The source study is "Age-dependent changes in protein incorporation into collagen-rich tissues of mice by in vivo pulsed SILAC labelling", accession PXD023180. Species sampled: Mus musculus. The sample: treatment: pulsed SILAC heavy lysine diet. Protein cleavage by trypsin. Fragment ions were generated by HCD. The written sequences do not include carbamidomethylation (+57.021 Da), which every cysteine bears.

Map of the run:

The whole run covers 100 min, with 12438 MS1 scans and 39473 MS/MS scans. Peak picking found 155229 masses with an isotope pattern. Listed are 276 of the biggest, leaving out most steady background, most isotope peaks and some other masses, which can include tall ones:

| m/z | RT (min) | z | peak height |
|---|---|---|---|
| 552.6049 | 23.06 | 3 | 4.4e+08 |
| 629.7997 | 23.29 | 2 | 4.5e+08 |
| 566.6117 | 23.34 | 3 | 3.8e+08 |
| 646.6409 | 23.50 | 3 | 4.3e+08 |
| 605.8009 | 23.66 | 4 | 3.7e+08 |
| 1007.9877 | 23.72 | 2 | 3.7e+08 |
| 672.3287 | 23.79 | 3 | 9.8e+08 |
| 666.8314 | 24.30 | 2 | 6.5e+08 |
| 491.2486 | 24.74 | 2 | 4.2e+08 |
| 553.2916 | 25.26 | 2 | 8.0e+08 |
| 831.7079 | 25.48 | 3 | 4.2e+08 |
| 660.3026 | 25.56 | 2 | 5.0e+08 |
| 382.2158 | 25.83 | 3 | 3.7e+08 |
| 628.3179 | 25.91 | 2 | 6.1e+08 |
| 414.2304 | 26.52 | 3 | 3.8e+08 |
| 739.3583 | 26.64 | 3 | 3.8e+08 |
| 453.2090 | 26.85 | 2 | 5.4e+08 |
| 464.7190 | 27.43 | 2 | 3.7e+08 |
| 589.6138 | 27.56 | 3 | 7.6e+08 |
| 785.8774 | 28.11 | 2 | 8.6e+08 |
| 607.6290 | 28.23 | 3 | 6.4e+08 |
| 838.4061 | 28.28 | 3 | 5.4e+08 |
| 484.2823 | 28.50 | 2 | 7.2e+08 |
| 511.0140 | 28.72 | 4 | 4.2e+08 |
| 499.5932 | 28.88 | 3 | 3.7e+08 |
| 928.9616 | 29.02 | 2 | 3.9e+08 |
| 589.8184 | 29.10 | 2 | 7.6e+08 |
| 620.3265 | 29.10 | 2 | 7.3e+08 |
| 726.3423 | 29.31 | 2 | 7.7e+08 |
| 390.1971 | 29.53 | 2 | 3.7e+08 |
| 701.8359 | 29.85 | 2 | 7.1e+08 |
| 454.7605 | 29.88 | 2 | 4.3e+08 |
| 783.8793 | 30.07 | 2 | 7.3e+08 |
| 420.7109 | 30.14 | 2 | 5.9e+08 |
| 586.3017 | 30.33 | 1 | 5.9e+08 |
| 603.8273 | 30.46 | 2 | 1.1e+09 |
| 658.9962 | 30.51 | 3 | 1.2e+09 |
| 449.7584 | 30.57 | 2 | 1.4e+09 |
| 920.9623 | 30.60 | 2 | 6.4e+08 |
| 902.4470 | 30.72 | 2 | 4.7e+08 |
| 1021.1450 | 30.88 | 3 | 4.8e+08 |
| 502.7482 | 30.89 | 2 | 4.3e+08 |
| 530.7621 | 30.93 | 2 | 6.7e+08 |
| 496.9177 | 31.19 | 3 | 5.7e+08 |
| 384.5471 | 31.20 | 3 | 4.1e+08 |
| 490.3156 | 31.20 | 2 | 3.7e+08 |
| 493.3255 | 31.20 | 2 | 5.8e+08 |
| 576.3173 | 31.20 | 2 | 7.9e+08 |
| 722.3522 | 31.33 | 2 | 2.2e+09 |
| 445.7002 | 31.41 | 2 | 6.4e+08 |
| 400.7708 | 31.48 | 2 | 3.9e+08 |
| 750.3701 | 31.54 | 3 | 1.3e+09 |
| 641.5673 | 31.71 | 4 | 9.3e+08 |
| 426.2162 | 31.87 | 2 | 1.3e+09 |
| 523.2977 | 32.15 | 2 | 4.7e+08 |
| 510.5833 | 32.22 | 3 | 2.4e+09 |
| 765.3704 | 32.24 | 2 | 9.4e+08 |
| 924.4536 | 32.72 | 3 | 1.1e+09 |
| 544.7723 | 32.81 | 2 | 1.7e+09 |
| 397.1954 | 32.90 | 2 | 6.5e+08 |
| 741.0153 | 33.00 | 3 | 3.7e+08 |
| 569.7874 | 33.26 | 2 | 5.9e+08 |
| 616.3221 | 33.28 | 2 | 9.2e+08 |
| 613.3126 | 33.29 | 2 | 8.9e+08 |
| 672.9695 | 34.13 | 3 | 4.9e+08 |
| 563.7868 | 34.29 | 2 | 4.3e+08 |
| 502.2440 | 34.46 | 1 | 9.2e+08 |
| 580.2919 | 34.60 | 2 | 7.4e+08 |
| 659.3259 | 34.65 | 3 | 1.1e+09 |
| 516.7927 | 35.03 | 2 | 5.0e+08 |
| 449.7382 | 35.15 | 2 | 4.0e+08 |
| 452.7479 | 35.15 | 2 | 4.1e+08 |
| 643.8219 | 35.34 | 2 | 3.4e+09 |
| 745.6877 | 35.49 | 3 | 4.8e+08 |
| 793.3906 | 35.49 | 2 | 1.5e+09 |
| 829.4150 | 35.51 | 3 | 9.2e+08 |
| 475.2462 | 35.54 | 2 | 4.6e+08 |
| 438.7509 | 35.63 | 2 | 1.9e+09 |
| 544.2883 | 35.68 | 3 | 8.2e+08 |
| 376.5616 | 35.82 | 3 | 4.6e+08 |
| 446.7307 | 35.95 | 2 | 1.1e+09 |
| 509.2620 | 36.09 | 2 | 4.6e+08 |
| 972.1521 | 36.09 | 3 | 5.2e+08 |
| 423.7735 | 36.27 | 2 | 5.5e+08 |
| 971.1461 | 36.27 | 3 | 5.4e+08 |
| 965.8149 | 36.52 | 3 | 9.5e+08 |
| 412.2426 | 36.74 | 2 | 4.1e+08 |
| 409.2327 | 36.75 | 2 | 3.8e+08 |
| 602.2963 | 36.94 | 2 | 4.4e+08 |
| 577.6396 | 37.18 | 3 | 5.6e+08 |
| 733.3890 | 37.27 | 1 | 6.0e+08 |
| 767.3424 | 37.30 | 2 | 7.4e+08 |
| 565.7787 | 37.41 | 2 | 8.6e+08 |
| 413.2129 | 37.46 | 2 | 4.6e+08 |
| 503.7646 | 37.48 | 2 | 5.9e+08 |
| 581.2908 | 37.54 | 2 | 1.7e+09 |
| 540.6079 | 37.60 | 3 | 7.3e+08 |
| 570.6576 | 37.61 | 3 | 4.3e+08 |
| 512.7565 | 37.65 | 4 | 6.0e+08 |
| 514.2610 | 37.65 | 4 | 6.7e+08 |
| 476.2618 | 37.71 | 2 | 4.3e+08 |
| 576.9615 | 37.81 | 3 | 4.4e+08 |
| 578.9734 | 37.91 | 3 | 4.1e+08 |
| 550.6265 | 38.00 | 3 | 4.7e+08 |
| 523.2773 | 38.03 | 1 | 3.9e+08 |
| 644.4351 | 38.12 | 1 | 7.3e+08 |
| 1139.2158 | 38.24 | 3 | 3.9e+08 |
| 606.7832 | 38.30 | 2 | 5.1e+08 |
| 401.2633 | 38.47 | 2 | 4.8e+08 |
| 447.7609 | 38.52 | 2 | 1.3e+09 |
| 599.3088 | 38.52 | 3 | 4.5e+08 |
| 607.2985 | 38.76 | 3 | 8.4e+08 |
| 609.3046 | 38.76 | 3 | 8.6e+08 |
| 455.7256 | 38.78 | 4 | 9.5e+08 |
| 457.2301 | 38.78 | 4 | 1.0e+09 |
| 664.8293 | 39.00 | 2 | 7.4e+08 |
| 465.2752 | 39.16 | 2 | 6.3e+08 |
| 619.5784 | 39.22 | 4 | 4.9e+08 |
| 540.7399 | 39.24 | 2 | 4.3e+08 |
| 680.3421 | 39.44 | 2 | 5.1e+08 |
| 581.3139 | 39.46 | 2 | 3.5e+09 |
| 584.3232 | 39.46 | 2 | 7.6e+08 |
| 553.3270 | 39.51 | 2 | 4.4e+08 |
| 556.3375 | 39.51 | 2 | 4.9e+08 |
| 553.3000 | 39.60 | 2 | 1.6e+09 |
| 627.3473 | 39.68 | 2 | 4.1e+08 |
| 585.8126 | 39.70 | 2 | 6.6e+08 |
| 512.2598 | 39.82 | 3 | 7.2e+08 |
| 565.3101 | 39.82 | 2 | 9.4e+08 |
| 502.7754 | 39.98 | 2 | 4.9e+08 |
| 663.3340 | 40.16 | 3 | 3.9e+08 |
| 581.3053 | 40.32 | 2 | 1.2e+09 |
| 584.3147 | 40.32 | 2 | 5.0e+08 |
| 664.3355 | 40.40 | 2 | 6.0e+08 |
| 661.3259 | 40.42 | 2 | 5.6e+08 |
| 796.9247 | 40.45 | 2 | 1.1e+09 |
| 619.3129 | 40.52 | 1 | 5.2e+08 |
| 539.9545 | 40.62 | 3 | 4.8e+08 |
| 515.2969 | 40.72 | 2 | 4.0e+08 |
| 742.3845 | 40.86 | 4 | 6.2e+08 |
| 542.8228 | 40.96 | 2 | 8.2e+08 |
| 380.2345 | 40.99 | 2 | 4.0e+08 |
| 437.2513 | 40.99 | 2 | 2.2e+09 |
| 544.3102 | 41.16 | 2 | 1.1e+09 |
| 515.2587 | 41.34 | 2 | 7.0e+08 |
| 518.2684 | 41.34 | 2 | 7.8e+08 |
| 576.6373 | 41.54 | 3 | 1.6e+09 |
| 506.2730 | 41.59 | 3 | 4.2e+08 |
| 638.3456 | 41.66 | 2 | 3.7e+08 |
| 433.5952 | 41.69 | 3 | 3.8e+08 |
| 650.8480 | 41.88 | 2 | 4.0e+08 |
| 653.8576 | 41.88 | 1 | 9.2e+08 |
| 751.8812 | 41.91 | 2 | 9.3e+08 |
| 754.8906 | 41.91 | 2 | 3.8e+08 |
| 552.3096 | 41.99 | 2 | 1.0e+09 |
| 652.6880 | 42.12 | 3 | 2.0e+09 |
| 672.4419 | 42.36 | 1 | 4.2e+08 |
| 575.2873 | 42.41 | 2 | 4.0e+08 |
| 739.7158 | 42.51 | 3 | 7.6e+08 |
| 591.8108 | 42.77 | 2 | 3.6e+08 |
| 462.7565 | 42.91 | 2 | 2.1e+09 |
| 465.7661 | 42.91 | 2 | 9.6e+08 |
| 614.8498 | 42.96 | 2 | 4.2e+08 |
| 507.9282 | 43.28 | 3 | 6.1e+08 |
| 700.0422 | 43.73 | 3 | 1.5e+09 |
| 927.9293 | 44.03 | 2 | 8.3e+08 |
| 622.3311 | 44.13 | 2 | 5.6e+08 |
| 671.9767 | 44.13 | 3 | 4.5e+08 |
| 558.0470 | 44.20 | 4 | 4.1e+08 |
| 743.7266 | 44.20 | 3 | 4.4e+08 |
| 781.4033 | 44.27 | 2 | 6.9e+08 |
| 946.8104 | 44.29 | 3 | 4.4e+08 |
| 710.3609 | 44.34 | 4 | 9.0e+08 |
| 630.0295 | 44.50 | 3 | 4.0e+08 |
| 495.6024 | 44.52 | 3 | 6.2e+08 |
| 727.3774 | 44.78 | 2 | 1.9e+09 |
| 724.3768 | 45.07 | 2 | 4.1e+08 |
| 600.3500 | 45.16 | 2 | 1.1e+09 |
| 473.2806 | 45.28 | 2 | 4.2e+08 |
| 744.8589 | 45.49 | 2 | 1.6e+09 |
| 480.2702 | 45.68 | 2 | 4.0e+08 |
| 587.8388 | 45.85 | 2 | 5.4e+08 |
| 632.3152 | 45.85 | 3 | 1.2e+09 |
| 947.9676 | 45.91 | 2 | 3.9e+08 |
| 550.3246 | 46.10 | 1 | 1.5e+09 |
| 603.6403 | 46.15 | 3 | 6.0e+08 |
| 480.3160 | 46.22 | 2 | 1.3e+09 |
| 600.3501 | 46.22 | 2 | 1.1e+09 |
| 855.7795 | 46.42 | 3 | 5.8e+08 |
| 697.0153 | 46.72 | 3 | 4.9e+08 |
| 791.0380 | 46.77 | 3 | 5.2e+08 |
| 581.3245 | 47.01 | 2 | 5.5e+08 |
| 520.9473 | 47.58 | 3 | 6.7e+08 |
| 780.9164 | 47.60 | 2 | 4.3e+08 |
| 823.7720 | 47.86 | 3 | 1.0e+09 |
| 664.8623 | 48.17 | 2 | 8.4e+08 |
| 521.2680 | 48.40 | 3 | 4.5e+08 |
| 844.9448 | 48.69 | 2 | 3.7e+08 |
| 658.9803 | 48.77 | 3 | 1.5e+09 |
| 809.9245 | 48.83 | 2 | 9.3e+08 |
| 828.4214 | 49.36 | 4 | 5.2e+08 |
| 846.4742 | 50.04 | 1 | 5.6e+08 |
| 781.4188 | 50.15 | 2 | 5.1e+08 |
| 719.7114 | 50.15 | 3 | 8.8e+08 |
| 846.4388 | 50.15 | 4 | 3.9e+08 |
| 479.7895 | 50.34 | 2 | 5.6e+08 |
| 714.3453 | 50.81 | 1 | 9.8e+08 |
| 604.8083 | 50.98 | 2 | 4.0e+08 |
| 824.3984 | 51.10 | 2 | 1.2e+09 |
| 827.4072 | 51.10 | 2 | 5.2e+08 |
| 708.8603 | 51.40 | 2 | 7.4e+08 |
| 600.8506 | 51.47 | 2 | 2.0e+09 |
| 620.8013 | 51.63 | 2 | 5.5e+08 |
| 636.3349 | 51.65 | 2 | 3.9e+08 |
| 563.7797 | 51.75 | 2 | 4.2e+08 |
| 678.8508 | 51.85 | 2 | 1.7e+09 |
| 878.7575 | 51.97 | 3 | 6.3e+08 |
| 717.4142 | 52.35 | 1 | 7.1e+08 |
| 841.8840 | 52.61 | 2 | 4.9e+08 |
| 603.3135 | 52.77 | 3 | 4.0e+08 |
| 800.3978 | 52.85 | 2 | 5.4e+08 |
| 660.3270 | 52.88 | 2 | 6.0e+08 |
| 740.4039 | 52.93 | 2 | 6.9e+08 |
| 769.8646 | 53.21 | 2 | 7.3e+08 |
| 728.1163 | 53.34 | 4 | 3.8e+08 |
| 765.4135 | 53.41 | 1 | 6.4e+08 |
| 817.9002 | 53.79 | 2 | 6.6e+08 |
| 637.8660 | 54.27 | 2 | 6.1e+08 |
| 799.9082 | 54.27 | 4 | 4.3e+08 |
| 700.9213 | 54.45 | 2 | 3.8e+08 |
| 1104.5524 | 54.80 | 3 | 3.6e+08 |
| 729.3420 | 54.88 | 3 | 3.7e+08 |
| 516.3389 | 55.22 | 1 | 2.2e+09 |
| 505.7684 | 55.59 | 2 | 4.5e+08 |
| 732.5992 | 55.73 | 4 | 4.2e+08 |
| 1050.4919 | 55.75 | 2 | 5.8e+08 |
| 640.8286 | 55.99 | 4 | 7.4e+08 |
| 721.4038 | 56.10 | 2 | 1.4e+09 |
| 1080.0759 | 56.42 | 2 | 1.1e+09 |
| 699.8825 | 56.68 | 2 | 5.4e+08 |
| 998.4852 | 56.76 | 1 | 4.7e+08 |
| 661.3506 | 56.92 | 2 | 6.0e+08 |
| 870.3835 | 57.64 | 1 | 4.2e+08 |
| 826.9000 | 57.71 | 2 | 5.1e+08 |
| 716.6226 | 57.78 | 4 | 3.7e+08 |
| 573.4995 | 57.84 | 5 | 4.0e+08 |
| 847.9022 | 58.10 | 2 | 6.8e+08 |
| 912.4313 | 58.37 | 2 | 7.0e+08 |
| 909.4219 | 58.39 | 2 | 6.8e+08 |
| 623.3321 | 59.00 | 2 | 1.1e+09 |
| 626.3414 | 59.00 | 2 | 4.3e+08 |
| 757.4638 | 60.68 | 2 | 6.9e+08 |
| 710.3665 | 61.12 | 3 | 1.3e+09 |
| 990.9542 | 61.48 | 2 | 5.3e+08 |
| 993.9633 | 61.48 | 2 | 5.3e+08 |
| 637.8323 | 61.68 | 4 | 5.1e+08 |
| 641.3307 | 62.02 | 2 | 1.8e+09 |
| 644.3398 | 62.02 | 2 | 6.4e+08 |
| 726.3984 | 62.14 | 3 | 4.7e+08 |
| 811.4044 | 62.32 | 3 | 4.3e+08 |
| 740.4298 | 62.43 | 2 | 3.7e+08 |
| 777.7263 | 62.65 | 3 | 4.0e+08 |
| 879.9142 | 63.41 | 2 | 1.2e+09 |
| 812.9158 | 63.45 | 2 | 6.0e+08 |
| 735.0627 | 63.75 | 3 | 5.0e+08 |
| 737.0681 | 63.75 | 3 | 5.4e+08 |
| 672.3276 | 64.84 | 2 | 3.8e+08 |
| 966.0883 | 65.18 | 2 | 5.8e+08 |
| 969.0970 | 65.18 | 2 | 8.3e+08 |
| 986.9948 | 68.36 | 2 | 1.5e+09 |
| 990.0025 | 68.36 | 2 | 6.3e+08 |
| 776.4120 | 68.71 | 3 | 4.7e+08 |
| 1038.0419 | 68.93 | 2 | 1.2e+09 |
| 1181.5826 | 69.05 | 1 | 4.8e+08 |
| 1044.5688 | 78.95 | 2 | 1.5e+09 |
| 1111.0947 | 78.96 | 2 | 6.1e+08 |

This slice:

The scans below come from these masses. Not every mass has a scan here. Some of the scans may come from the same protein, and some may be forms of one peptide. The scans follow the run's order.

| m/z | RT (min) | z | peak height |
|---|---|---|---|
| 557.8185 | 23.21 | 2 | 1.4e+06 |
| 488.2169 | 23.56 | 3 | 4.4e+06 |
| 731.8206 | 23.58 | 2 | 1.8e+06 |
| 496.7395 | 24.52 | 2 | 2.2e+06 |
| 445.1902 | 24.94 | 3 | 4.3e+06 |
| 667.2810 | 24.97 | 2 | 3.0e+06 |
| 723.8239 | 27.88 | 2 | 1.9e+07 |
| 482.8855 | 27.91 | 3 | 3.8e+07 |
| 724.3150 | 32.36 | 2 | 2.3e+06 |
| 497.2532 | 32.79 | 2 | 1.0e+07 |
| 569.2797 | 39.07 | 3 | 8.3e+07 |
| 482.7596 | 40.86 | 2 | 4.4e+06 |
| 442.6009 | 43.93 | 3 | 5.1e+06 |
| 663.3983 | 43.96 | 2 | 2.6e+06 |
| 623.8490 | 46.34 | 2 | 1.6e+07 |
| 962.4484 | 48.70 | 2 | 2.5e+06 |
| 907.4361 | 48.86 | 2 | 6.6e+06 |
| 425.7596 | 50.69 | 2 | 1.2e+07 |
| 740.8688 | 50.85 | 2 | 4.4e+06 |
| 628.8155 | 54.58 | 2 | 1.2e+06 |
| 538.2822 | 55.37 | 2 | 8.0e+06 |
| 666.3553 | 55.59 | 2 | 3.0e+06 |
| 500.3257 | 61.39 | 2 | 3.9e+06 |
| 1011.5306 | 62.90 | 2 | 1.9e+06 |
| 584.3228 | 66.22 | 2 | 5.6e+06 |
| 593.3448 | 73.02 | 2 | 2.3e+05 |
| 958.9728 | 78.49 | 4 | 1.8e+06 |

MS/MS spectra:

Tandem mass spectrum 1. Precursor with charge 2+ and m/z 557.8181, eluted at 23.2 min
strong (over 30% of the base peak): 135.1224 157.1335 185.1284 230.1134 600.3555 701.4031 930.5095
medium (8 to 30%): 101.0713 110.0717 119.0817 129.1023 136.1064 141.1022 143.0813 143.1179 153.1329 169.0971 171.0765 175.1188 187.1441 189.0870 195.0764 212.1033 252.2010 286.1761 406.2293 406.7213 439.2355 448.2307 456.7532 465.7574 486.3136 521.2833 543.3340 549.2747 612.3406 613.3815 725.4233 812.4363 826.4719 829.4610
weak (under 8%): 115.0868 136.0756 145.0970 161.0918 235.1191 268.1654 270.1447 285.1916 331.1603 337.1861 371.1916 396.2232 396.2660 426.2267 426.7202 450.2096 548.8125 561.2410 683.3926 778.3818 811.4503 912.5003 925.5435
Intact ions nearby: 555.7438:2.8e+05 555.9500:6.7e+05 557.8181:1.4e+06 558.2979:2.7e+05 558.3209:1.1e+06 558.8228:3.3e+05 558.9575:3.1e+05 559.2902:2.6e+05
ID: ALTQTGGPHVK[Label:13C(6)], probability 0.99
Protein: Filamin-A (Flna, Q8BTM8)
Ion assignments:
153.1329 y1 +K[Label:13C(6)]
252.2010 y2 +V
486.3136 y4 +PH
543.3340 y5 +G
600.3555 y6 +G
701.4031 y7 +T
829.4610 y8 +Q
930.5095 y9 +T
465.7574 y9²⁺
185.1284 b2 +AL
286.1761 b3 +T
135.1224 y1-H2O
136.1064 y1-NH3
683.3926 y7-H2O
811.4503 y8-H2O
812.4363 y8-NH3
406.2293 y8-H2O²⁺
406.7213 y8-NH3²⁺
912.5003 y9-H2O
456.7532 y9-H2O²⁺
268.1654 b3-H2O
396.2232 b4-H2O
157.1335 a2
548.8125 precursor-H2O²⁺
212.1033 int. GGP
230.1134 int. TQ
235.1191 int. PH
331.1603 int. TQT
101.0713 Imm-Q
110.0717 Imm-H

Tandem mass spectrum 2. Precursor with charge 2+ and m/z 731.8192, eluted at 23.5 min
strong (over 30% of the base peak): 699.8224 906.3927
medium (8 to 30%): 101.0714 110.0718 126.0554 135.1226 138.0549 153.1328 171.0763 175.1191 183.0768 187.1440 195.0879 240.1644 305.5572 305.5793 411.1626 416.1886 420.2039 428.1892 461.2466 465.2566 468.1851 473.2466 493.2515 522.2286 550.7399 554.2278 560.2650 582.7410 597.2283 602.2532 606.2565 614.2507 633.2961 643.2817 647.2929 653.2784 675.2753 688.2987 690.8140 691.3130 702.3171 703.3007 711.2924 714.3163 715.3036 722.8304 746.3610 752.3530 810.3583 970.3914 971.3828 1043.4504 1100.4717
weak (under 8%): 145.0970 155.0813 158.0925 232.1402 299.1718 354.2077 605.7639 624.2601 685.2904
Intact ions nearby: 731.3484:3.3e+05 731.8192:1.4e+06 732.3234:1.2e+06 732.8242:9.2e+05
ID: IGQGHCVSGM[Oxidation]GMGR, probability 0.95
Protein: Fibrillin-1 (Fbn1, Q61554)
Ion assignments:
175.1191 y1 +R
232.1402 y2 +G
420.2039 y4 +GM
624.2601 y6 +GM[Oxidation]
711.2924 y7 +S
810.3583 y8 +V
970.3914 y9 +C
554.2278 y10²⁺ +H
582.7410 y11²⁺ +G
675.2753 y13²⁺ +GQ
299.1718 b3 +IGQ
493.2515 b5 +GH
653.2784 b6 +C
752.3530 b7 +V
1043.4504 b10 +SGM[Oxidation]
522.2286 b10²⁺
1100.4717 b11 +G
550.7399 b11²⁺
158.0925 y1-NH3
560.2650 y6-CH4SO
647.2929 y7-CH4SO
746.3610 y8-CH4SO
906.3927 y9-CH4SO
643.2817 y13-CH4SO²⁺
465.2566 a5
699.8224 precursor-CH4SO²⁺
101.0714 Imm-Q
110.0718 Imm-H

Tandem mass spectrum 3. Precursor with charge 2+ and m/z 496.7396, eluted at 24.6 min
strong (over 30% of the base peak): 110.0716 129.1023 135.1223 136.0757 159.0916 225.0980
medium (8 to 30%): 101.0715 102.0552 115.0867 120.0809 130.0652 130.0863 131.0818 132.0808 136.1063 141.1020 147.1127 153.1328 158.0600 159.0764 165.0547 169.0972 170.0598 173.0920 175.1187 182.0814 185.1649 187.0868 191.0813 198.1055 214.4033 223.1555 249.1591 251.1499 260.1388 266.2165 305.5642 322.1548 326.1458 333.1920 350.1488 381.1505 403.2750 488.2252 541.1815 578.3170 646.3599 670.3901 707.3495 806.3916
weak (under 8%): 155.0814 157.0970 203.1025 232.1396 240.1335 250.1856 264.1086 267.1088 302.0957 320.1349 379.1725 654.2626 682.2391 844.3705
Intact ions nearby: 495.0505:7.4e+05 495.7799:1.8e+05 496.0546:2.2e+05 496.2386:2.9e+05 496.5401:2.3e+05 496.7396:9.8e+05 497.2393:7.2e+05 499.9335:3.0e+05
ID: WCNEHLK[Label:13C(6)], probability 0.90
Protein: Filamin-A (Flna, Q8BTM8) (or a close relative)
Ion assignments:
153.1328 y1 +K[Label:13C(6)]
266.2165 y2 +L
403.2750 y3 +H
646.3599 y5 +NE
806.3916 y6 +C
135.1223 y1-H2O
136.1063 y1-NH3
488.2252 precursor-NH3²⁺
381.1505 int. NEH
541.1815 int. CNEH
102.0552 Imm-E
110.0716 Imm-H
159.0916 Imm-W

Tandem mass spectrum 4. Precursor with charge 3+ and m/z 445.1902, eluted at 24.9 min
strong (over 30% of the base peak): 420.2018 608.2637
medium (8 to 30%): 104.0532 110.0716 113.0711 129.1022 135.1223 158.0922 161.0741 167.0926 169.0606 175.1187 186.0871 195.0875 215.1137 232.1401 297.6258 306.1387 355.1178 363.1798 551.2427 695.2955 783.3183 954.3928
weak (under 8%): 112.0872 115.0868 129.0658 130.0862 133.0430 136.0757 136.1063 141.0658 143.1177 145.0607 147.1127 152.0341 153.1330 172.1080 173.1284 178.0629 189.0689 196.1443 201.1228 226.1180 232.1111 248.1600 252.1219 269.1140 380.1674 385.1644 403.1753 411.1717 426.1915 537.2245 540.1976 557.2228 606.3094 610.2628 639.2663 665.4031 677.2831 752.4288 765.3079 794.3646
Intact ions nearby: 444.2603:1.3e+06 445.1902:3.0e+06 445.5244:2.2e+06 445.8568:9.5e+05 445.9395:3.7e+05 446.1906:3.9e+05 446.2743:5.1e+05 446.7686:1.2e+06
Against scan 2, this peptide measures about 129.08 Da lighter. The peaks in common include scan 2's y1, y2 and y4.
ID: GQGHCVSGMGMGR, probability 0.99
Protein: Fibrillin-1 (Fbn1, Q61554)
Ion assignments:
175.1187 y1 +R
232.1401 y2 +G
363.1798 y3 +M
420.2018 y4 +G
551.2427 y5 +M
608.2637 y6 +G
695.2955 y7 +S
794.3646 y8 +V
954.3928 y9 +C
186.0871 b2 +GQ
380.1674 b4 +GH
540.1976 b5 +C
639.2663 b6 +V
783.3183 b8 +SG
403.1753 y4-NH3
677.2831 y7-H2O
537.2245 y10-H2O²⁺
169.0606 b2-NH3
765.3079 b8-H2O
158.0922 a2
215.1137 a3
145.0607 int. SG
161.0741 int. GM-CO
167.0926 int. GH-CO
189.0689 int. GM
195.0875 int. GH
355.1178 int. GHC
104.0532 Imm-M
110.0716 Imm-H
112.0872 Imm-R-NH3
133.0430 Imm-C(cam)

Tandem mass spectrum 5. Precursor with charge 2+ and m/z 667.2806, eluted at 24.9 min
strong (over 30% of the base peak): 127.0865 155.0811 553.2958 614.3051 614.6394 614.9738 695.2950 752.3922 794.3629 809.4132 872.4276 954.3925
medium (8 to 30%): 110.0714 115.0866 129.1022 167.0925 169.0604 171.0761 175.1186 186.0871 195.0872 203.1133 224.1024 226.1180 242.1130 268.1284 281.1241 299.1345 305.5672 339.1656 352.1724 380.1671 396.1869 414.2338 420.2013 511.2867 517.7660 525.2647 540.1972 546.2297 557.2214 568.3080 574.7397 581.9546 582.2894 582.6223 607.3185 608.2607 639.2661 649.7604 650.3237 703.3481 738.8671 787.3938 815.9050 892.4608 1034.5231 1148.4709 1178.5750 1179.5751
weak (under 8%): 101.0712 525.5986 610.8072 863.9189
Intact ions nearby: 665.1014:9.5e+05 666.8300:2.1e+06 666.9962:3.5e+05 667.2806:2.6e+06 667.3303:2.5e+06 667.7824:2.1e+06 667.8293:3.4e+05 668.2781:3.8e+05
The same neutral mass as scan 4, in a different charge state and at about the same time. The peaks in common include that scan's b5, b6, y1, y4, y6, y7, y8 and y9.
ID: GQGHCVSGMGMGR, probability 0.99
Protein: Fibrillin-1 (Fbn1, Q61554)
Ion assignments:
175.1186 y1 +R
420.2013 y4 +GMG
608.2607 y6 +GM
695.2950 y7 +S
794.3629 y8 +V
954.3925 y9 +C
546.2297 y10²⁺ +H
1148.4709 y11 +G
574.7397 y11²⁺
186.0871 b2 +GQ
380.1671 b4 +GH
540.1972 b5 +C
639.2661 b6 +V
169.0604 b2-NH3
352.1724 a4
101.0712 Imm-Q
110.0714 Imm-H

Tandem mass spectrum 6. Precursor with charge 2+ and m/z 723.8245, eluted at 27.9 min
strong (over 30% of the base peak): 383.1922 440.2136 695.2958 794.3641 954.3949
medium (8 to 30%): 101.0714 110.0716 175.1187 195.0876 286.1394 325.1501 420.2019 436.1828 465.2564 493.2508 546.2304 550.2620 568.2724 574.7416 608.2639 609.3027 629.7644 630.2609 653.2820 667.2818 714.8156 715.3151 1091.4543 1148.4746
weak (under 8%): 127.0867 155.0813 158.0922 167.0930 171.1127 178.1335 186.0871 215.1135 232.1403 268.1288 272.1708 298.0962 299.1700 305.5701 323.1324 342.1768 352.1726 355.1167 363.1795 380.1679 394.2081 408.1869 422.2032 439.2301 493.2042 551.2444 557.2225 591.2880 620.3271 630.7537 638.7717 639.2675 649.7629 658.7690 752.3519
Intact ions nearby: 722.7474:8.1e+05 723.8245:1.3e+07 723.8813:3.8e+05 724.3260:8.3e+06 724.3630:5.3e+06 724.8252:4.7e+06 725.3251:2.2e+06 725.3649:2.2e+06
Compared with scan 2, the neutral mass is about 15.99 Da lighter. Shared peaks include that scan's b3, b5, b6, b7, y1, y2 and y4. Shifted by that mass, divided by the ion's charge: scan 2's y6 to 608.2639, y7 to 695.2958, y8 to 794.3641, y9 to 954.3949, y10²⁺ to 546.2304.
ID: IGQGHCVSGMGMGR, probability 0.99
Protein: Fibrillin-1 (Fbn1, Q61554)
Ion assignments:
175.1187 y1 +R
232.1403 y2 +G
363.1795 y3 +M
420.2019 y4 +G
551.2444 y5 +M
608.2639 y6 +G
695.2958 y7 +S
794.3641 y8 +V
954.3949 y9 +C
1091.4543 y10 +H
546.2304 y10²⁺
1148.4746 y11 +G
574.7416 y11²⁺
638.7717 y12²⁺ +Q
667.2818 y13²⁺ +G
171.1127 b2 +IG
299.1700 b3 +Q
493.2508 b5 +GH
653.2820 b6 +C
752.3519 b7 +V
158.0922 y1-NH3
215.1135 y2-NH3
629.7644 y12-H2O²⁺
630.2609 y12-NH3²⁺
658.7690 y13-NH3²⁺
465.2564 a5
714.8156 precursor-H2O²⁺
715.3151 precursor-NH3²⁺
167.0930 int. GH-CO
186.0871 int. GQ
195.0876 int. GH
298.0962 int. HC
355.1167 int. GHC
380.1679 int. GQGH
101.0714 Imm-Q
110.0716 Imm-H
639.2675 y12²⁺ M+1

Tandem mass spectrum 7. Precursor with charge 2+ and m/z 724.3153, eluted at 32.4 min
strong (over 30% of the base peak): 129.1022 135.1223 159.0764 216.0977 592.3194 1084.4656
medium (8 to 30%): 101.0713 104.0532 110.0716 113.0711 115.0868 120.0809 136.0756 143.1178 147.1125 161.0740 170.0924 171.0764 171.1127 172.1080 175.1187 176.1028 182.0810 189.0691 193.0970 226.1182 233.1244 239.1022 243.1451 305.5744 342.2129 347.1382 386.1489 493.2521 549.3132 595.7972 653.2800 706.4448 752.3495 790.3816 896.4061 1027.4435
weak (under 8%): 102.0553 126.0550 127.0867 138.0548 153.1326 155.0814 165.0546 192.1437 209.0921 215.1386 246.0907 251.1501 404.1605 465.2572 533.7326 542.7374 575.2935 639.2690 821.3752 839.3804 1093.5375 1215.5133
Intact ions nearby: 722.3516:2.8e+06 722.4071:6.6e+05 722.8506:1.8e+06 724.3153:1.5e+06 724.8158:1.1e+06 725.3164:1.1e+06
Compared with scan 6, this peptide measures about 0.98 Da heavier. The peaks in common include that scan's b2, b5, b6 and b7. Shifted by that mass, divided by the ion's charge: that scan's y1 to 176.1028, y2 to 233.1244, y12²⁺ to 639.2690.
ID: IGQGHCVSGMGMGR[Deamidated], probability 0.90
Protein: Fibrillin-1 (Fbn1, Q61554)
Ion assignments:
176.1028 y1 +R[Deamidated]
233.1244 y2 +G
639.2690 y12²⁺
171.1127 b2 +IG
493.2521 b5 +QGH
653.2800 b6 +C
752.3495 b7 +V
839.3804 b8 +S
896.4061 b9 +G
1027.4435 b10 +M
1084.4656 b11 +G
542.7374 b11²⁺
1215.5133 b12 +M
159.0764 y1-NH3
216.0977 y2-NH3
347.1382 y3-NH3
404.1605 y4-NH3
821.3752 b8-H2O
533.7326 b11-H2O²⁺
143.1178 a2
465.2572 a5
161.0740 int. GM-CO
189.0691 int. GM
246.0907 int. GMG
101.0713 Imm-Q
104.0532 Imm-M
110.0716 Imm-H

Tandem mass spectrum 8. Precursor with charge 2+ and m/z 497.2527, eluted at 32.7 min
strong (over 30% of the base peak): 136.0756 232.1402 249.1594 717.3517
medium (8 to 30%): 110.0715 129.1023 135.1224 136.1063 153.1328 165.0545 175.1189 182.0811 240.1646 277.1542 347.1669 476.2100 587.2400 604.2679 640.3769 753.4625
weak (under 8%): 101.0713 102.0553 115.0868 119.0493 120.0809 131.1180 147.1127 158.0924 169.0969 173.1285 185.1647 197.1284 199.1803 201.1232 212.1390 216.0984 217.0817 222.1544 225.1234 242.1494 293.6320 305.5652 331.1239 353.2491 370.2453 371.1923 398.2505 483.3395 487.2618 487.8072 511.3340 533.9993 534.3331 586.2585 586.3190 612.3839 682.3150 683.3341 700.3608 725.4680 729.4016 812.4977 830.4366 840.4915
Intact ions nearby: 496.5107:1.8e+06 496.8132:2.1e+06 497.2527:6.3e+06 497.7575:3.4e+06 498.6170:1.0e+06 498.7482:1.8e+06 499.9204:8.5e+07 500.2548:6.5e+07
ID: YILQEDGR, probability 0.99
Protein: Fibrillin-1 (Fbn1, Q61554)
Ion assignments:
175.1189 y1 +R
232.1402 y2 +G
347.1669 y3 +D
476.2100 y4 +E
604.2679 y5 +Q
717.3517 y6 +L
830.4366 y7 +I
277.1542 b2 +YI
158.0924 y1-NH3
586.2585 y5-H2O
587.2400 y5-NH3
293.6320 y5-H2O²⁺
249.1594 a2
242.1494 int. LQ
371.1923 int. LQE
101.0713 Imm-Q
102.0553 Imm-E
136.0756 Imm-Y

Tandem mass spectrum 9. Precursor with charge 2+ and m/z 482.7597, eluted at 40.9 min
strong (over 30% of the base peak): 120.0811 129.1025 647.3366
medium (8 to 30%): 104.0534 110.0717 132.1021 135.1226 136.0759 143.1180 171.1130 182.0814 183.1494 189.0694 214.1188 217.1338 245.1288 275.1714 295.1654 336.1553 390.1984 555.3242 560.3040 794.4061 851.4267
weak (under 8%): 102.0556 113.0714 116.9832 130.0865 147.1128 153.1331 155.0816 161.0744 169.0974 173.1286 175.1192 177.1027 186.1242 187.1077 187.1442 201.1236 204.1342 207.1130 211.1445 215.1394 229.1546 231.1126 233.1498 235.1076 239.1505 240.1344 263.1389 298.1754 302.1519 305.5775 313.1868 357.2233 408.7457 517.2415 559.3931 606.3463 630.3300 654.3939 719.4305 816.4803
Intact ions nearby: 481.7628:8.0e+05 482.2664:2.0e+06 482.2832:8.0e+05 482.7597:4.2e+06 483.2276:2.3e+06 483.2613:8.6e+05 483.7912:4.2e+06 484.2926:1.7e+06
ID: LGFTIDNGK, probability 0.99
Protein: Dynein axonemal heavy chain 17 (Dnah17, Q69Z23)
Ion assignments:
147.1128 y1 +K
204.1342 y2 +G
794.4061 y7
851.4267 y8 +G
171.1130 b2 +LG
647.3366 b6
129.1025 y1-H2O
130.0865 y1-NH3
186.1242 y2-H2O
187.1077 y2-NH3
143.1180 a2
120.0811 Imm-F

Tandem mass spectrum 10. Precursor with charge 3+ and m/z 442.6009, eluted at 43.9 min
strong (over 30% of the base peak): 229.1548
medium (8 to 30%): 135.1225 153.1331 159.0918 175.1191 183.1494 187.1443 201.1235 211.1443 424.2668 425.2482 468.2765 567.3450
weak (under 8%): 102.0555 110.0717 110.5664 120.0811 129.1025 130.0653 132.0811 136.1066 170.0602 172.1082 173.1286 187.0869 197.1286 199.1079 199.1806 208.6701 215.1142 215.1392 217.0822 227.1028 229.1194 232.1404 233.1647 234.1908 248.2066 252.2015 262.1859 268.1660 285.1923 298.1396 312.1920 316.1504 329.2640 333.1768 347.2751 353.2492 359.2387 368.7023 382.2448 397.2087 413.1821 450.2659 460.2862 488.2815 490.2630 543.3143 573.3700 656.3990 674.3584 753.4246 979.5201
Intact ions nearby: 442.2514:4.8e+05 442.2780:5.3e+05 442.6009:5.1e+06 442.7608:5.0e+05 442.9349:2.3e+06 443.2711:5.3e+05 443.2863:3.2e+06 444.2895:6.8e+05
ID: LK[Label:13C(6)]VPEWVDTVK[Label:13C(6)], probability 0.99
Protein: Small ribosomal subunit protein eS19 (Rps19, Q9CZX8)
Ion assignments:
153.1331 y1 +K[Label:13C(6)]
252.2015 y2 +V
353.2492 y3 +T
468.2765 y4 +D
567.3450 y5 +V
753.4246 y6 +W
979.5201 y8 +PE
490.2630 y8²⁺
248.2066 b2 +LK[Label:13C(6)]
347.2751 b3 +V
573.3700 b5 +PE
135.1225 y1-H2O
136.1066 y1-NH3
234.1908 y2-H2O
450.2659 y4-H2O
368.7023 y6-NH3²⁺
329.2640 b3-H2O
298.1396 int. VDT-H2O
316.1504 int. VDT
413.1821 int. PEW
460.2862 int. K[Label:13C(6)]VPE
102.0555 Imm-E
159.0918 Imm-W

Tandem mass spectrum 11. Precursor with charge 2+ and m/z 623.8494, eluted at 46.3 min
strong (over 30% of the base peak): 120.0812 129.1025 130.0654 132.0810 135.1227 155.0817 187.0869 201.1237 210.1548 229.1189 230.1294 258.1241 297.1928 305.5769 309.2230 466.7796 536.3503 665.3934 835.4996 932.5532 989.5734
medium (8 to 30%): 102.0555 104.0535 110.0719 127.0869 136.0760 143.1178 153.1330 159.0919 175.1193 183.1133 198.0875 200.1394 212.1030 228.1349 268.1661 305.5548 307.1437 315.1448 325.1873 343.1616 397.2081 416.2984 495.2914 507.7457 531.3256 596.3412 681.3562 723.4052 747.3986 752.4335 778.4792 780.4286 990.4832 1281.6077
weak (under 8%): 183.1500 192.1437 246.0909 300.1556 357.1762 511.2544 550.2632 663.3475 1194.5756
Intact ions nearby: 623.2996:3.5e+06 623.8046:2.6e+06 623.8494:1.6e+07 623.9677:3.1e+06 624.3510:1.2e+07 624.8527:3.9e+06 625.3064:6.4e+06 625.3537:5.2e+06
ID: AWGPGLEGGIVGK[Label:13C(6)], probability 0.99
Protein: Filamin-A (Flna, Q8BTM8)
Ion assignments:
153.1330 y1 +K[Label:13C(6)]
210.1548 y2 +G
309.2230 y3 +V
536.3503 y6 +GGI
665.3934 y7 +E
778.4792 y8 +L
835.4996 y9 +G
932.5532 y10 +P
466.7796 y10²⁺
989.5734 y11 +G
495.2914 y11²⁺
258.1241 b2 +AW
315.1448 b3 +G
135.1227 y1-H2O
192.1437 y2-H2O
230.1294 a2
127.0869 int. GP-CO
155.0817 int. GP
212.1030 int. GPG
228.1349 int. GGI
268.1661 int. PGL
300.1556 int. GLE
325.1873 int. GPGL
357.1762 int. GLEG
397.2081 int. PGLE
511.2544 int. PGLEGG
102.0555 Imm-E
159.0919 Imm-W

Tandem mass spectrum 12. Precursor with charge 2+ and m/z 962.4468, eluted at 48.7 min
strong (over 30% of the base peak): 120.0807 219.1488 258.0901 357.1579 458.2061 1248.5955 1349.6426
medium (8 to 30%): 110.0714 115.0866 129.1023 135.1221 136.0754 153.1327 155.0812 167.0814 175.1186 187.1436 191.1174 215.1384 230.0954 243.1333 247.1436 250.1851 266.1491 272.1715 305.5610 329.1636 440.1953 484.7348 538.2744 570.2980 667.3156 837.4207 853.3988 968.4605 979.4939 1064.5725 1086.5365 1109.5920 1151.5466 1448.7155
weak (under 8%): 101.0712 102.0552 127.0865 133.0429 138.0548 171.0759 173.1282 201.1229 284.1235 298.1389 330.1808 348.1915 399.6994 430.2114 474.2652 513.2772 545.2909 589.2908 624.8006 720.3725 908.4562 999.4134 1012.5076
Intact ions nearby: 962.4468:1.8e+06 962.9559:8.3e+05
ID: AFPCVTPGDAAGLEGCAPK[Label:13C(6)], probability 0.90
Protein: Hemogen (Hemgn, Q9ERZ0)
Ion assignments:
153.1327 y1 +K[Label:13C(6)]
250.1851 y2 +P
538.2744 y5 +GCA
667.3156 y6 +E
837.4207 y8 +GL
908.4562 y9 +A
979.4939 y10 +A
1151.5466 y12 +GD
1248.5955 y13 +P
624.8006 y13²⁺
1349.6426 y14 +T
1448.7155 y15 +V
853.3988 y17²⁺ +PC
135.1221 y1-H2O
191.1174 a2
357.1579 int. PCV
458.2061 int. PCVT
102.0552 Imm-E
120.0807 Imm-F
133.0429 Imm-C(cam)

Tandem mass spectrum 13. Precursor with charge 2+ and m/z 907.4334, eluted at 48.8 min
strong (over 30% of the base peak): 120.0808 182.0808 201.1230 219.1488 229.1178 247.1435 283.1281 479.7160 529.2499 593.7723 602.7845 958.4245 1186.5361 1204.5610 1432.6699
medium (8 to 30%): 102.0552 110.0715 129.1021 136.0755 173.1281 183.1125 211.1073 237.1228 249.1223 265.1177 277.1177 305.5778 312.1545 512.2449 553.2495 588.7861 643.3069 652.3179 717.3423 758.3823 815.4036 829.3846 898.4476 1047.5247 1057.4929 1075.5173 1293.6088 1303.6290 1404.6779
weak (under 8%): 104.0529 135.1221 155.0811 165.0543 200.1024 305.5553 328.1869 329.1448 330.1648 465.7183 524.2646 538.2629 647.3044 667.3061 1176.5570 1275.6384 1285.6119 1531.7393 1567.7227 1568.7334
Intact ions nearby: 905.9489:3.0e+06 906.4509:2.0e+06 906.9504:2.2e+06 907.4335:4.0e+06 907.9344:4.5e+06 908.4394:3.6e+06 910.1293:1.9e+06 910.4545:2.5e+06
ID: FVPREEGPYEVEVTY, probability 0.99
Protein: Filamin-A (Flna, Q8BTM8)
Ion assignments:
182.0808 y1 +Y
283.1281 y2 +T
1567.7227 y13
247.1435 b2 +FV
758.3823 b6
815.4036 b7 +G
1075.5173 b9 +PY
538.2629 b9²⁺
1204.5610 b10 +E
602.7845 b10²⁺
1303.6290 b11 +V
652.3179 b11²⁺
1432.6699 b12 +E
1531.7393 b13 +V
265.1177 y2-H2O
1285.6119 b11-H2O
643.3069 b11-H2O²⁺
219.1488 a2
1047.5247 a9
1275.6384 a11
1404.6779 a12
155.0811 int. GP
173.1281 int. VT-CO
183.1125 int. VT-H2O
201.1230 int. VT
211.1073 int. EV-H2O
229.1178 int. EV
312.1545 int. EVT-H2O
328.1869 int. VEV
330.1648 int. EVT
512.2449 int. PREE
717.3423 int. PYEVEV
102.0552 Imm-E
120.0808 Imm-F
136.0755 Imm-Y
1568.7334 y13 M+1

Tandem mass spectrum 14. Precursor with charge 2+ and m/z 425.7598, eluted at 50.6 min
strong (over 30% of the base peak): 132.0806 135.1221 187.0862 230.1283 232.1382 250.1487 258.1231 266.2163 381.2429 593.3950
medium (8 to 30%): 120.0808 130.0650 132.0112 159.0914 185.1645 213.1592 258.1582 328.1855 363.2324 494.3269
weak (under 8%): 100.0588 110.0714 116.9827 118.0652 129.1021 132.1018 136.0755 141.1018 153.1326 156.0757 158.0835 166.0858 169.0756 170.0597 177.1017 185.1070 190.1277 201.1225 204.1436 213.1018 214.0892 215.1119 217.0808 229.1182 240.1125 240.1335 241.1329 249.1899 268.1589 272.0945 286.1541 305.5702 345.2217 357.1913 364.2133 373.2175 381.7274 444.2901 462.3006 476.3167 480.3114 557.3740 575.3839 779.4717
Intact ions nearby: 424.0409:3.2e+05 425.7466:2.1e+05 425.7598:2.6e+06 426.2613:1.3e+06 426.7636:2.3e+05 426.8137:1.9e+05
ID: WLGILDK[Label:13C(6)], probability 0.95
Protein: Dynein axonemal heavy chain 17 (Dnah17, Q69Z23)
Ion assignments:
153.1326 y1 +K[Label:13C(6)]
268.1589 y2 +D
381.2429 y3 +L
494.3269 y4 +I
357.1913 b3 +WLG
135.1221 y1-H2O
250.1487 y2-H2O
363.2324 y3-H2O
364.2133 y3-NH3
476.3167 y4-H2O
159.0914 Imm-W

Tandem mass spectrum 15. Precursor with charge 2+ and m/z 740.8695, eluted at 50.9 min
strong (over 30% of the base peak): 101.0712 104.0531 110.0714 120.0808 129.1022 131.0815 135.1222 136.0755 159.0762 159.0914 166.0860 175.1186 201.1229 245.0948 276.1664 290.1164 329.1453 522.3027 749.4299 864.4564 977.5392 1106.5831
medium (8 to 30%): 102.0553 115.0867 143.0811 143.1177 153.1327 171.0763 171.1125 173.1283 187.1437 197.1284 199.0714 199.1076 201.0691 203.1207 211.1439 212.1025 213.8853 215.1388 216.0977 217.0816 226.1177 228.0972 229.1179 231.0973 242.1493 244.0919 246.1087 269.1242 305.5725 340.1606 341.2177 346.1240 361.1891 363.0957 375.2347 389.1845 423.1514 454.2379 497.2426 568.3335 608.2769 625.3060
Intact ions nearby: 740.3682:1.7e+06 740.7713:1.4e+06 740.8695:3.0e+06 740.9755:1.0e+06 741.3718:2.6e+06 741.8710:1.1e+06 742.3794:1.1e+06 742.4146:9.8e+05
ID: TGSEELDNIFVTR, probability 0.99
Protein: Glycogen debranching enzyme (Agl, F8VPN4)
Ion assignments:
175.1186 y1 +R
276.1664 y2 +T
375.2347 y3 +V
522.3027 y4 +F
749.4299 y6 +NI
864.4564 y7 +D
977.5392 y8 +L
1106.5831 y9 +E
159.0762 b2 +TG
246.1087 b3 +S
228.0972 b3-H2O
131.0815 a2
346.1240 int. SEE
102.0553 Imm-E
120.0808 Imm-F

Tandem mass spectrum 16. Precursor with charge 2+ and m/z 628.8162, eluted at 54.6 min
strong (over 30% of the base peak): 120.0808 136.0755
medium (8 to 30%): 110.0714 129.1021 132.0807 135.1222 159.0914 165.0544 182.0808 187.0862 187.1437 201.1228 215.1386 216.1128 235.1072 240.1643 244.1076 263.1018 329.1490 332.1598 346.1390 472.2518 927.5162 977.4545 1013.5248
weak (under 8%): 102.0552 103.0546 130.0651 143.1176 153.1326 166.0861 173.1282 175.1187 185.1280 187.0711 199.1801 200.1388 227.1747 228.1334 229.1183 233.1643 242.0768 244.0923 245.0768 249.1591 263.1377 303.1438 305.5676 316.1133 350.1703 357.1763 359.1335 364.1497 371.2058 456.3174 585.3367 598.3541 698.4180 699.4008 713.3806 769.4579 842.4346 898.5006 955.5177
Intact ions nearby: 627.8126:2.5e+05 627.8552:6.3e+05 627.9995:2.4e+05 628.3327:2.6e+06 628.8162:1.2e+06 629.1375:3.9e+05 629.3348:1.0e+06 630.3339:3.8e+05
ID: GWDEALLTMSK[Label:13C(6)], probability 0.99
Protein: Peptidyl-prolyl cis-trans isomerase FKBP3 (Fkbp3, Q62446)
Ion assignments:
153.1326 y1 +K[Label:13C(6)]
240.1643 y2 +S
371.2058 y3 +M
472.2518 y4 +T
585.3367 y5 +L
698.4180 y6 +L
769.4579 y7 +A
898.5006 y8 +E
1013.5248 y9 +D
244.1076 b2 +GW
359.1335 b3 +D
135.1222 y1-H2O
216.1128 a2
102.0552 Imm-E
159.0914 Imm-W

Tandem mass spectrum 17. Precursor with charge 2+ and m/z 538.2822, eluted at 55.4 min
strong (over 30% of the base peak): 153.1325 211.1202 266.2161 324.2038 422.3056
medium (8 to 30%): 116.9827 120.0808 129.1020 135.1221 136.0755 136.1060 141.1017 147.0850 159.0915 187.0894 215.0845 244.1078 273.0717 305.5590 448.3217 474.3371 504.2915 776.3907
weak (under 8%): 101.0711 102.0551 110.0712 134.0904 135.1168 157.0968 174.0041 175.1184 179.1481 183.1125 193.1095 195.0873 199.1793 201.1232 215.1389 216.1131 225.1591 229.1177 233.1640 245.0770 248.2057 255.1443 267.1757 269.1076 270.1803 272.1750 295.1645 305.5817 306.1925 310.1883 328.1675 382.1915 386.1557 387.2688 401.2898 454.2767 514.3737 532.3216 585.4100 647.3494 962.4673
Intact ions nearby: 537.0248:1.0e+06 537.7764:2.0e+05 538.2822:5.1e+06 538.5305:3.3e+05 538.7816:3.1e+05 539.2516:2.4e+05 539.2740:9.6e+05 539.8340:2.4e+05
ID: IWEDIFPR, probability 0.90
Protein: Glycogen debranching enzyme (Agl, F8VPN4)
Ion assignments:
175.1184 y1 +R
532.3216 y4 +IFP
647.3494 y5 +D
776.3907 y6 +E
962.4673 y7 +W
255.1443 y2-NH3
102.0551 Imm-E
120.0808 Imm-F
159.0915 Imm-W

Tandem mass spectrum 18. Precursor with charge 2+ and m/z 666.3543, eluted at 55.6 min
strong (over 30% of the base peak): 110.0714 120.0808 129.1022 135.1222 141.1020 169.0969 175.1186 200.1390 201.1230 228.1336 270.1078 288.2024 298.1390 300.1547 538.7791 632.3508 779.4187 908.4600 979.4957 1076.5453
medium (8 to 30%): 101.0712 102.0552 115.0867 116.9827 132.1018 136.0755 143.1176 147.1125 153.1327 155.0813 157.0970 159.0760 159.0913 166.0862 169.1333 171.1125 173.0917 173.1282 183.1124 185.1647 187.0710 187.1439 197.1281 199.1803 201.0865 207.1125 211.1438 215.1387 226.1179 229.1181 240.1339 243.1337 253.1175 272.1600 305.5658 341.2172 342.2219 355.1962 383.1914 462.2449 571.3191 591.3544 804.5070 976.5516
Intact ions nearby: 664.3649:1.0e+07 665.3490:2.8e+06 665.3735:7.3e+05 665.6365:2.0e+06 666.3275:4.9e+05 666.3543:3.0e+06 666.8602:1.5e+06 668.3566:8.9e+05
ID: VGVPAEFGIWTR, probability 0.90
Protein: Filamin-A (Flna, Q8BTM8)
Ion assignments:
175.1186 y1 +R
462.2449 y3 +WT
632.3508 y5 +GI
779.4187 y6 +F
908.4600 y7 +E
979.4957 y8 +A
1076.5453 y9 +P
538.7791 y9²⁺
157.0970 b2 +VG
129.1022 a2
298.1390 int. PAE
102.0552 Imm-E
120.0808 Imm-F
159.0913 Imm-W

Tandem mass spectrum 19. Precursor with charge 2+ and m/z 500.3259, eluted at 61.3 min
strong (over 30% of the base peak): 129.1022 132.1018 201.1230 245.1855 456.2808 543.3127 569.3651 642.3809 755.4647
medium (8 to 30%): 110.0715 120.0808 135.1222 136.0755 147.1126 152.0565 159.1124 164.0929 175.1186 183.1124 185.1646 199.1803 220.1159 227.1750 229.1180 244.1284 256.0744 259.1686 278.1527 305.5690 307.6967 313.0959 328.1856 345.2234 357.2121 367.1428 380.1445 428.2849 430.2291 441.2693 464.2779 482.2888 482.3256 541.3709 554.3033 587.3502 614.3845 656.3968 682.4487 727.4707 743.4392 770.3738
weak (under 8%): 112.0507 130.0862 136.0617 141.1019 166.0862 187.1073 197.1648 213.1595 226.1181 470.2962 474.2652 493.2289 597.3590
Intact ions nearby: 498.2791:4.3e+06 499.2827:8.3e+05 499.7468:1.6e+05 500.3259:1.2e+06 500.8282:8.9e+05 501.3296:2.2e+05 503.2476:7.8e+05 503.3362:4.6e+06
ID: SVKDLVILL, probability 0.85; SVKDLVLLL, probability 0.10
Protein: Heat shock protein HSP 90-alpha (Hsp90aa1, P07901)
Ion assignments under the best match:
132.1018 y1 +L
245.1855 y2 +L
187.1073 b2 +SV
430.2291 b4 +KD
543.3127 b5 +L
642.3809 b6 +V
755.4647 b7 +I
227.1750 y2-H2O
159.1124 a2
614.3845 a6
727.4707 a7
328.1856 int. DLV
357.2121 int. KDL
441.2693 int. DLVI
456.2808 int. VKDL

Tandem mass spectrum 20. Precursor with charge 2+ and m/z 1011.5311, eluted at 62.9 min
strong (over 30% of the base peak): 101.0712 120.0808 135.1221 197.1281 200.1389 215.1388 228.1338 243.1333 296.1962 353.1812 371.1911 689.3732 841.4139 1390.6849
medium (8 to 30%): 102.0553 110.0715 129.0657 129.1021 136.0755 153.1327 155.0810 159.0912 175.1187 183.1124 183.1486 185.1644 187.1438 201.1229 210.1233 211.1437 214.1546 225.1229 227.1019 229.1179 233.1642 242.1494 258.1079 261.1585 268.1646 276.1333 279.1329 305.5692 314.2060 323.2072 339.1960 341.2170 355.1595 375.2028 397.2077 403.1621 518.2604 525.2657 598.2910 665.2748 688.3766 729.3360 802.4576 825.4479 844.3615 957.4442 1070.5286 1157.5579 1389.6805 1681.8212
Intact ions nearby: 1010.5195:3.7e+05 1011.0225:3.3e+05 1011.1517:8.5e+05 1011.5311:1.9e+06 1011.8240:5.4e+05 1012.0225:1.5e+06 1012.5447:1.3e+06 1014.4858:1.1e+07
ID: QVIPGLEQSLLDMCVGEK[Label:13C(6)], probability 0.90
Protein: Peptidyl-prolyl cis-trans isomerase FKBP11 (Fkbp11, Q9D1M7)
Ion assignments:
153.1327 y1 +K[Label:13C(6)]
339.1960 y3 +GE
598.2910 y5 +CV
729.3360 y6 +M
844.3615 y7 +D
957.4442 y8 +L
1070.5286 y9 +L
1157.5579 y10 +S
1681.8212 y15
841.4139 y15²⁺
228.1338 b2 +QV
341.2170 b3 +I
135.1221 y1-H2O
210.1233 b2-H2O
323.2072 b3-H2O
101.0712 a1
200.1389 a2
268.1646 int. IPG
296.1962 int. SLL-H2O
314.2060 int. SLL
353.1812 int. LEQ-H2O
371.1911 int. LEQ
397.2077 int. PGLE
525.2657 int. PGLEQ
102.0553 Imm-E

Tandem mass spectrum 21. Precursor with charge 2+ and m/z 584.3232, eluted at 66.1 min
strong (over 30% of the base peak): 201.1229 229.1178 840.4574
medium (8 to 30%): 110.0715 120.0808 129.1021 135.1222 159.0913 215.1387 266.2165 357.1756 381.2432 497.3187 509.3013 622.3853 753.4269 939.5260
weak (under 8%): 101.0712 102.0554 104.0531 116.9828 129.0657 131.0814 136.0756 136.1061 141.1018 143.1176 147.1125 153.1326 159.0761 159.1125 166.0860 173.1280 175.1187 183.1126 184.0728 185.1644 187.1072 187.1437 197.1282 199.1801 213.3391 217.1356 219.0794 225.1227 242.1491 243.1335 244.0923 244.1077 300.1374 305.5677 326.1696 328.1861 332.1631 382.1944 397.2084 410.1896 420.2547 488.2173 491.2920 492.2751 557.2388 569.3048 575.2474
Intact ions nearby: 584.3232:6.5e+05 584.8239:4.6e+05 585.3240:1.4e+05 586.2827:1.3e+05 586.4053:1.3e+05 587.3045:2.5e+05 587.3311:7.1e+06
ID: DLVSMIQDLK[Label:13C(6)], probability 0.99
Protein: Receptor-type tyrosine-protein phosphatase C (Ptprc, P06800)
Ion assignments:
153.1326 y1 +K[Label:13C(6)]
266.2165 y2 +L
381.2432 y3 +D
509.3013 y4 +Q
622.3853 y5 +I
753.4269 y6 +M
840.4574 y7 +S
939.5260 y8 +V
229.1178 b2 +DL
328.1861 b3 +V
135.1222 y1-H2O
136.1061 y1-NH3
491.2920 y4-H2O
492.2751 y4-NH3
397.2084 b4-H2O
201.1229 a2
159.1125 int. VS-CO
187.1072 int. VS
219.0794 int. SM
242.1491 int. IQ
244.0923 int. QD
332.1631 int. SMI
357.1756 int. IQD
488.2173 int. MIQD
101.0712 Imm-Q
104.0531 Imm-M

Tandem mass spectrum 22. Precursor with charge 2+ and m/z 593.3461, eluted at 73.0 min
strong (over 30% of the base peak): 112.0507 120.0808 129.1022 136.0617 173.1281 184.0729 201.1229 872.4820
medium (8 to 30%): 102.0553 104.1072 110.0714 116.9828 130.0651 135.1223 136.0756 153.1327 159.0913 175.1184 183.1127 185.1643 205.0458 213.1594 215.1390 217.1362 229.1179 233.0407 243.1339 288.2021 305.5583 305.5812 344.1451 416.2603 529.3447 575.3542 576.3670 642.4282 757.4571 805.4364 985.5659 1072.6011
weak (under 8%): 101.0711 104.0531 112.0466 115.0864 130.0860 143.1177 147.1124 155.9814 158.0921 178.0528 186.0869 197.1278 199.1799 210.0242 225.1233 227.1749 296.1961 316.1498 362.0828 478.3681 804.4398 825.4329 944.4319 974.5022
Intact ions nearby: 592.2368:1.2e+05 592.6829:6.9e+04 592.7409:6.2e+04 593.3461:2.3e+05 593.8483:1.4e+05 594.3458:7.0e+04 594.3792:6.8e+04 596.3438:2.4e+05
ID: LSLDDLLQRL, probability 0.99
Protein: Multifunctional protein CAD (Cad, B2RQC6)
Ion assignments:
288.2021 y2 +RL
416.2603 y3 +Q
529.3447 y4 +L
642.4282 y5 +L
757.4571 y6 +D
872.4820 y7 +D
985.5659 y8 +L
1072.6011 y9 +S
201.1229 b2 +LS
183.1127 b2-H2O
296.1961 b3-H2O
173.1281 a2
316.1498 int. SLD
344.1451 int. LDD
101.0711 Imm-Q

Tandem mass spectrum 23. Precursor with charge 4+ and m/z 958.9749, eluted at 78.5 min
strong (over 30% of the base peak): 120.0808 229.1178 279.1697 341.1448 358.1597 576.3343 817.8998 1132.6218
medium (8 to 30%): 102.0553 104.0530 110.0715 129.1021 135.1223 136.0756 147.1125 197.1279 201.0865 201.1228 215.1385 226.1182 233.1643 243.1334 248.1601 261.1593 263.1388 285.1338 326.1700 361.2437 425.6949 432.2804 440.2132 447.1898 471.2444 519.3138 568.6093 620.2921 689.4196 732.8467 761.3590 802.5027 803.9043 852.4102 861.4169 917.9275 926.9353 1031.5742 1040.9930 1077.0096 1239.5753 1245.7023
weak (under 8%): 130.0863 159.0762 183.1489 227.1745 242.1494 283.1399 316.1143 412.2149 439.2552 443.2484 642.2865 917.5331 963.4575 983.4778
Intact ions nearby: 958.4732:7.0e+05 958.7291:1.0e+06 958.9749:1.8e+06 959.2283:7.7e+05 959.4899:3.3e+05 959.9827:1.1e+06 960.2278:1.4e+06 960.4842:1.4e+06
ID: HFEIDAHIFEPQGISMLDAEASFITNDLLGSALTK with an M+2 precursor, probability 0.90
Protein: Inter-alpha-trypsin inhibitor heavy chain H3 (Itih3, Q61704)
Ion assignments:
147.1125 y1 +K
248.1601 y2 +T
361.2437 y3 +L
432.2804 y4 +A
519.3138 y5 +S
576.3343 y6 +G
689.4196 y7 +L
802.5027 y8 +L
917.5331 y9 +D
1031.5742 y10 +N
1132.6218 y11 +T
1245.7023 y12 +I
285.1338 b2 +HF
642.2865 b5 +EID
425.6949 b7²⁺ +AH
963.4575 b8 +I
1239.5753 b10 +FE
620.2921 b10²⁺
732.8467 b12²⁺ +PQ
761.3590 b13²⁺ +G
817.8998 b14²⁺ +I
861.4169 b15²⁺ +S
926.9353 b16²⁺ +M
983.4778 b17²⁺ +L
1040.9930 b18²⁺ +D
129.1021 y1-H2O
130.0863 y1-NH3
852.4102 b15-H2O²⁺
917.9275 b16-H2O²⁺
159.0762 int. AS
197.1279 int. IT-H2O
201.0865 int. AE
201.1228 int. IS
215.1385 int. IT
226.1182 int. PQ
227.1745 int. LL
229.1178 int. ID
233.1643 int. IF-CO
243.1334 int. EI
261.1593 int. IF
283.1399 int. PQG
316.1143 int. DAE
358.1597 int. EID
447.1898 int. SMLD
102.0553 Imm-E
104.0530 Imm-M
110.0715 Imm-H
120.0808 Imm-F

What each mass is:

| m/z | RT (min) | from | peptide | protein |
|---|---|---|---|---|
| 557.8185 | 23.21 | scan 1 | ALTQTGGPHVK[Label:13C(6)] | Flna |
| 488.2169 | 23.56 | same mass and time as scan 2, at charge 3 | IGQGHCVSGM[Oxidation]GMGR | Fbn1 |
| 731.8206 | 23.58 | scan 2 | IGQGHCVSGM[Oxidation]GMGR | Fbn1 |
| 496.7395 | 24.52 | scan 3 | WCNEHLK[Label:13C(6)] | Flna (or a close relative) |
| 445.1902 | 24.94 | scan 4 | GQGHCVSGMGMGR | Fbn1 |
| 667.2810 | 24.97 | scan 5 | GQGHCVSGMGMGR | Fbn1 |
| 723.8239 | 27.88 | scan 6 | IGQGHCVSGMGMGR | Fbn1 |
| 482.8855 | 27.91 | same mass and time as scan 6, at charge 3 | IGQGHCVSGMGMGR | Fbn1 |
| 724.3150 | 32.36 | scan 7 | IGQGHCVSGMGMGR[Deamidated] | Fbn1 |
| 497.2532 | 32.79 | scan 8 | YILQEDGR | Fbn1 |
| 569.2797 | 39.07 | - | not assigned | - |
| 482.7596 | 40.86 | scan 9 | LGFTIDNGK | Dnah17 |
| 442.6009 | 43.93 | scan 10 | LK[Label:13C(6)]VPEWVDTVK[Label:13C(6)] | Rps19 |
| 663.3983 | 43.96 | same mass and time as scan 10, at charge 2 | LK[Label:13C(6)]VPEWVDTVK[Label:13C(6)] | Rps19 |
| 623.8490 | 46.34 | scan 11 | AWGPGLEGGIVGK[Label:13C(6)] | Flna |
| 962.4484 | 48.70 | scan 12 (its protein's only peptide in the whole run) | AFPCVTPGDAAGLEGCAPK[Label:13C(6)] | Hemgn (rests on one peptide) |
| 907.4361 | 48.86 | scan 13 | FVPREEGPYEVEVTY | Flna |
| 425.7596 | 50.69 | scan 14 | WLGILDK[Label:13C(6)] | Dnah17 |
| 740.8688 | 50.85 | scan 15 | TGSEELDNIFVTR | Agl |
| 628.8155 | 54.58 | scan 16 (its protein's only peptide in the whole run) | GWDEALLTMSK[Label:13C(6)] | Fkbp3 (rests on one peptide) |
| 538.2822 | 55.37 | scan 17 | IWEDIFPR | Agl |
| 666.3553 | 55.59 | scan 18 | VGVPAEFGIWTR | Flna |
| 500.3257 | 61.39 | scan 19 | SVKDLVILL | Hsp90aa1 |
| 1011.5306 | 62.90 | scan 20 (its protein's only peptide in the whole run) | QVIPGLEQSLLDMCVGEK[Label:13C(6)] | Fkbp11 (rests on one peptide) |
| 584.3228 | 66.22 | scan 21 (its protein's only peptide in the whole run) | DLVSMIQDLK[Label:13C(6)] | Ptprc (rests on one peptide) |
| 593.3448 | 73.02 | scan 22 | LSLDDLLQRL | Cad |
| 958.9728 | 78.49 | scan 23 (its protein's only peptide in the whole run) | HFEIDAHIFEPQGISMLDAEASFITNDLLGSALTK with an M+2 precursor | Itih3 (rests on one peptide) |

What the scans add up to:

- Scans 1, 3, 11, 13 and 18: 5 peptides of Filamin-A (Flna, Q8BTM8). These scans cover residues 52-58, 581-593, 1033-1047, 1284-1294 and 2253-2264 of its 2647 residues. 1 of the peptides could also come from a close relative.
- Scans 2, 4, 5, 6, 7 and 8: 3 peptides of Fibrillin-1 (Fbn1, Q61554). These scans cover residues 2476-2483 and 2683-2696 of its 2873 residues.
- Scans 9 and 14: 2 peptides of Dynein axonemal heavy chain 17 (Dnah17, Q69Z23). These scans cover residues 3880-3888 and 3934-3940 of its 4481 residues.
- Scans 15 and 17: 2 peptides of Glycogen debranching enzyme (Agl, F8VPN4). These scans cover residues 288-295 and 558-570 of its 1532 residues.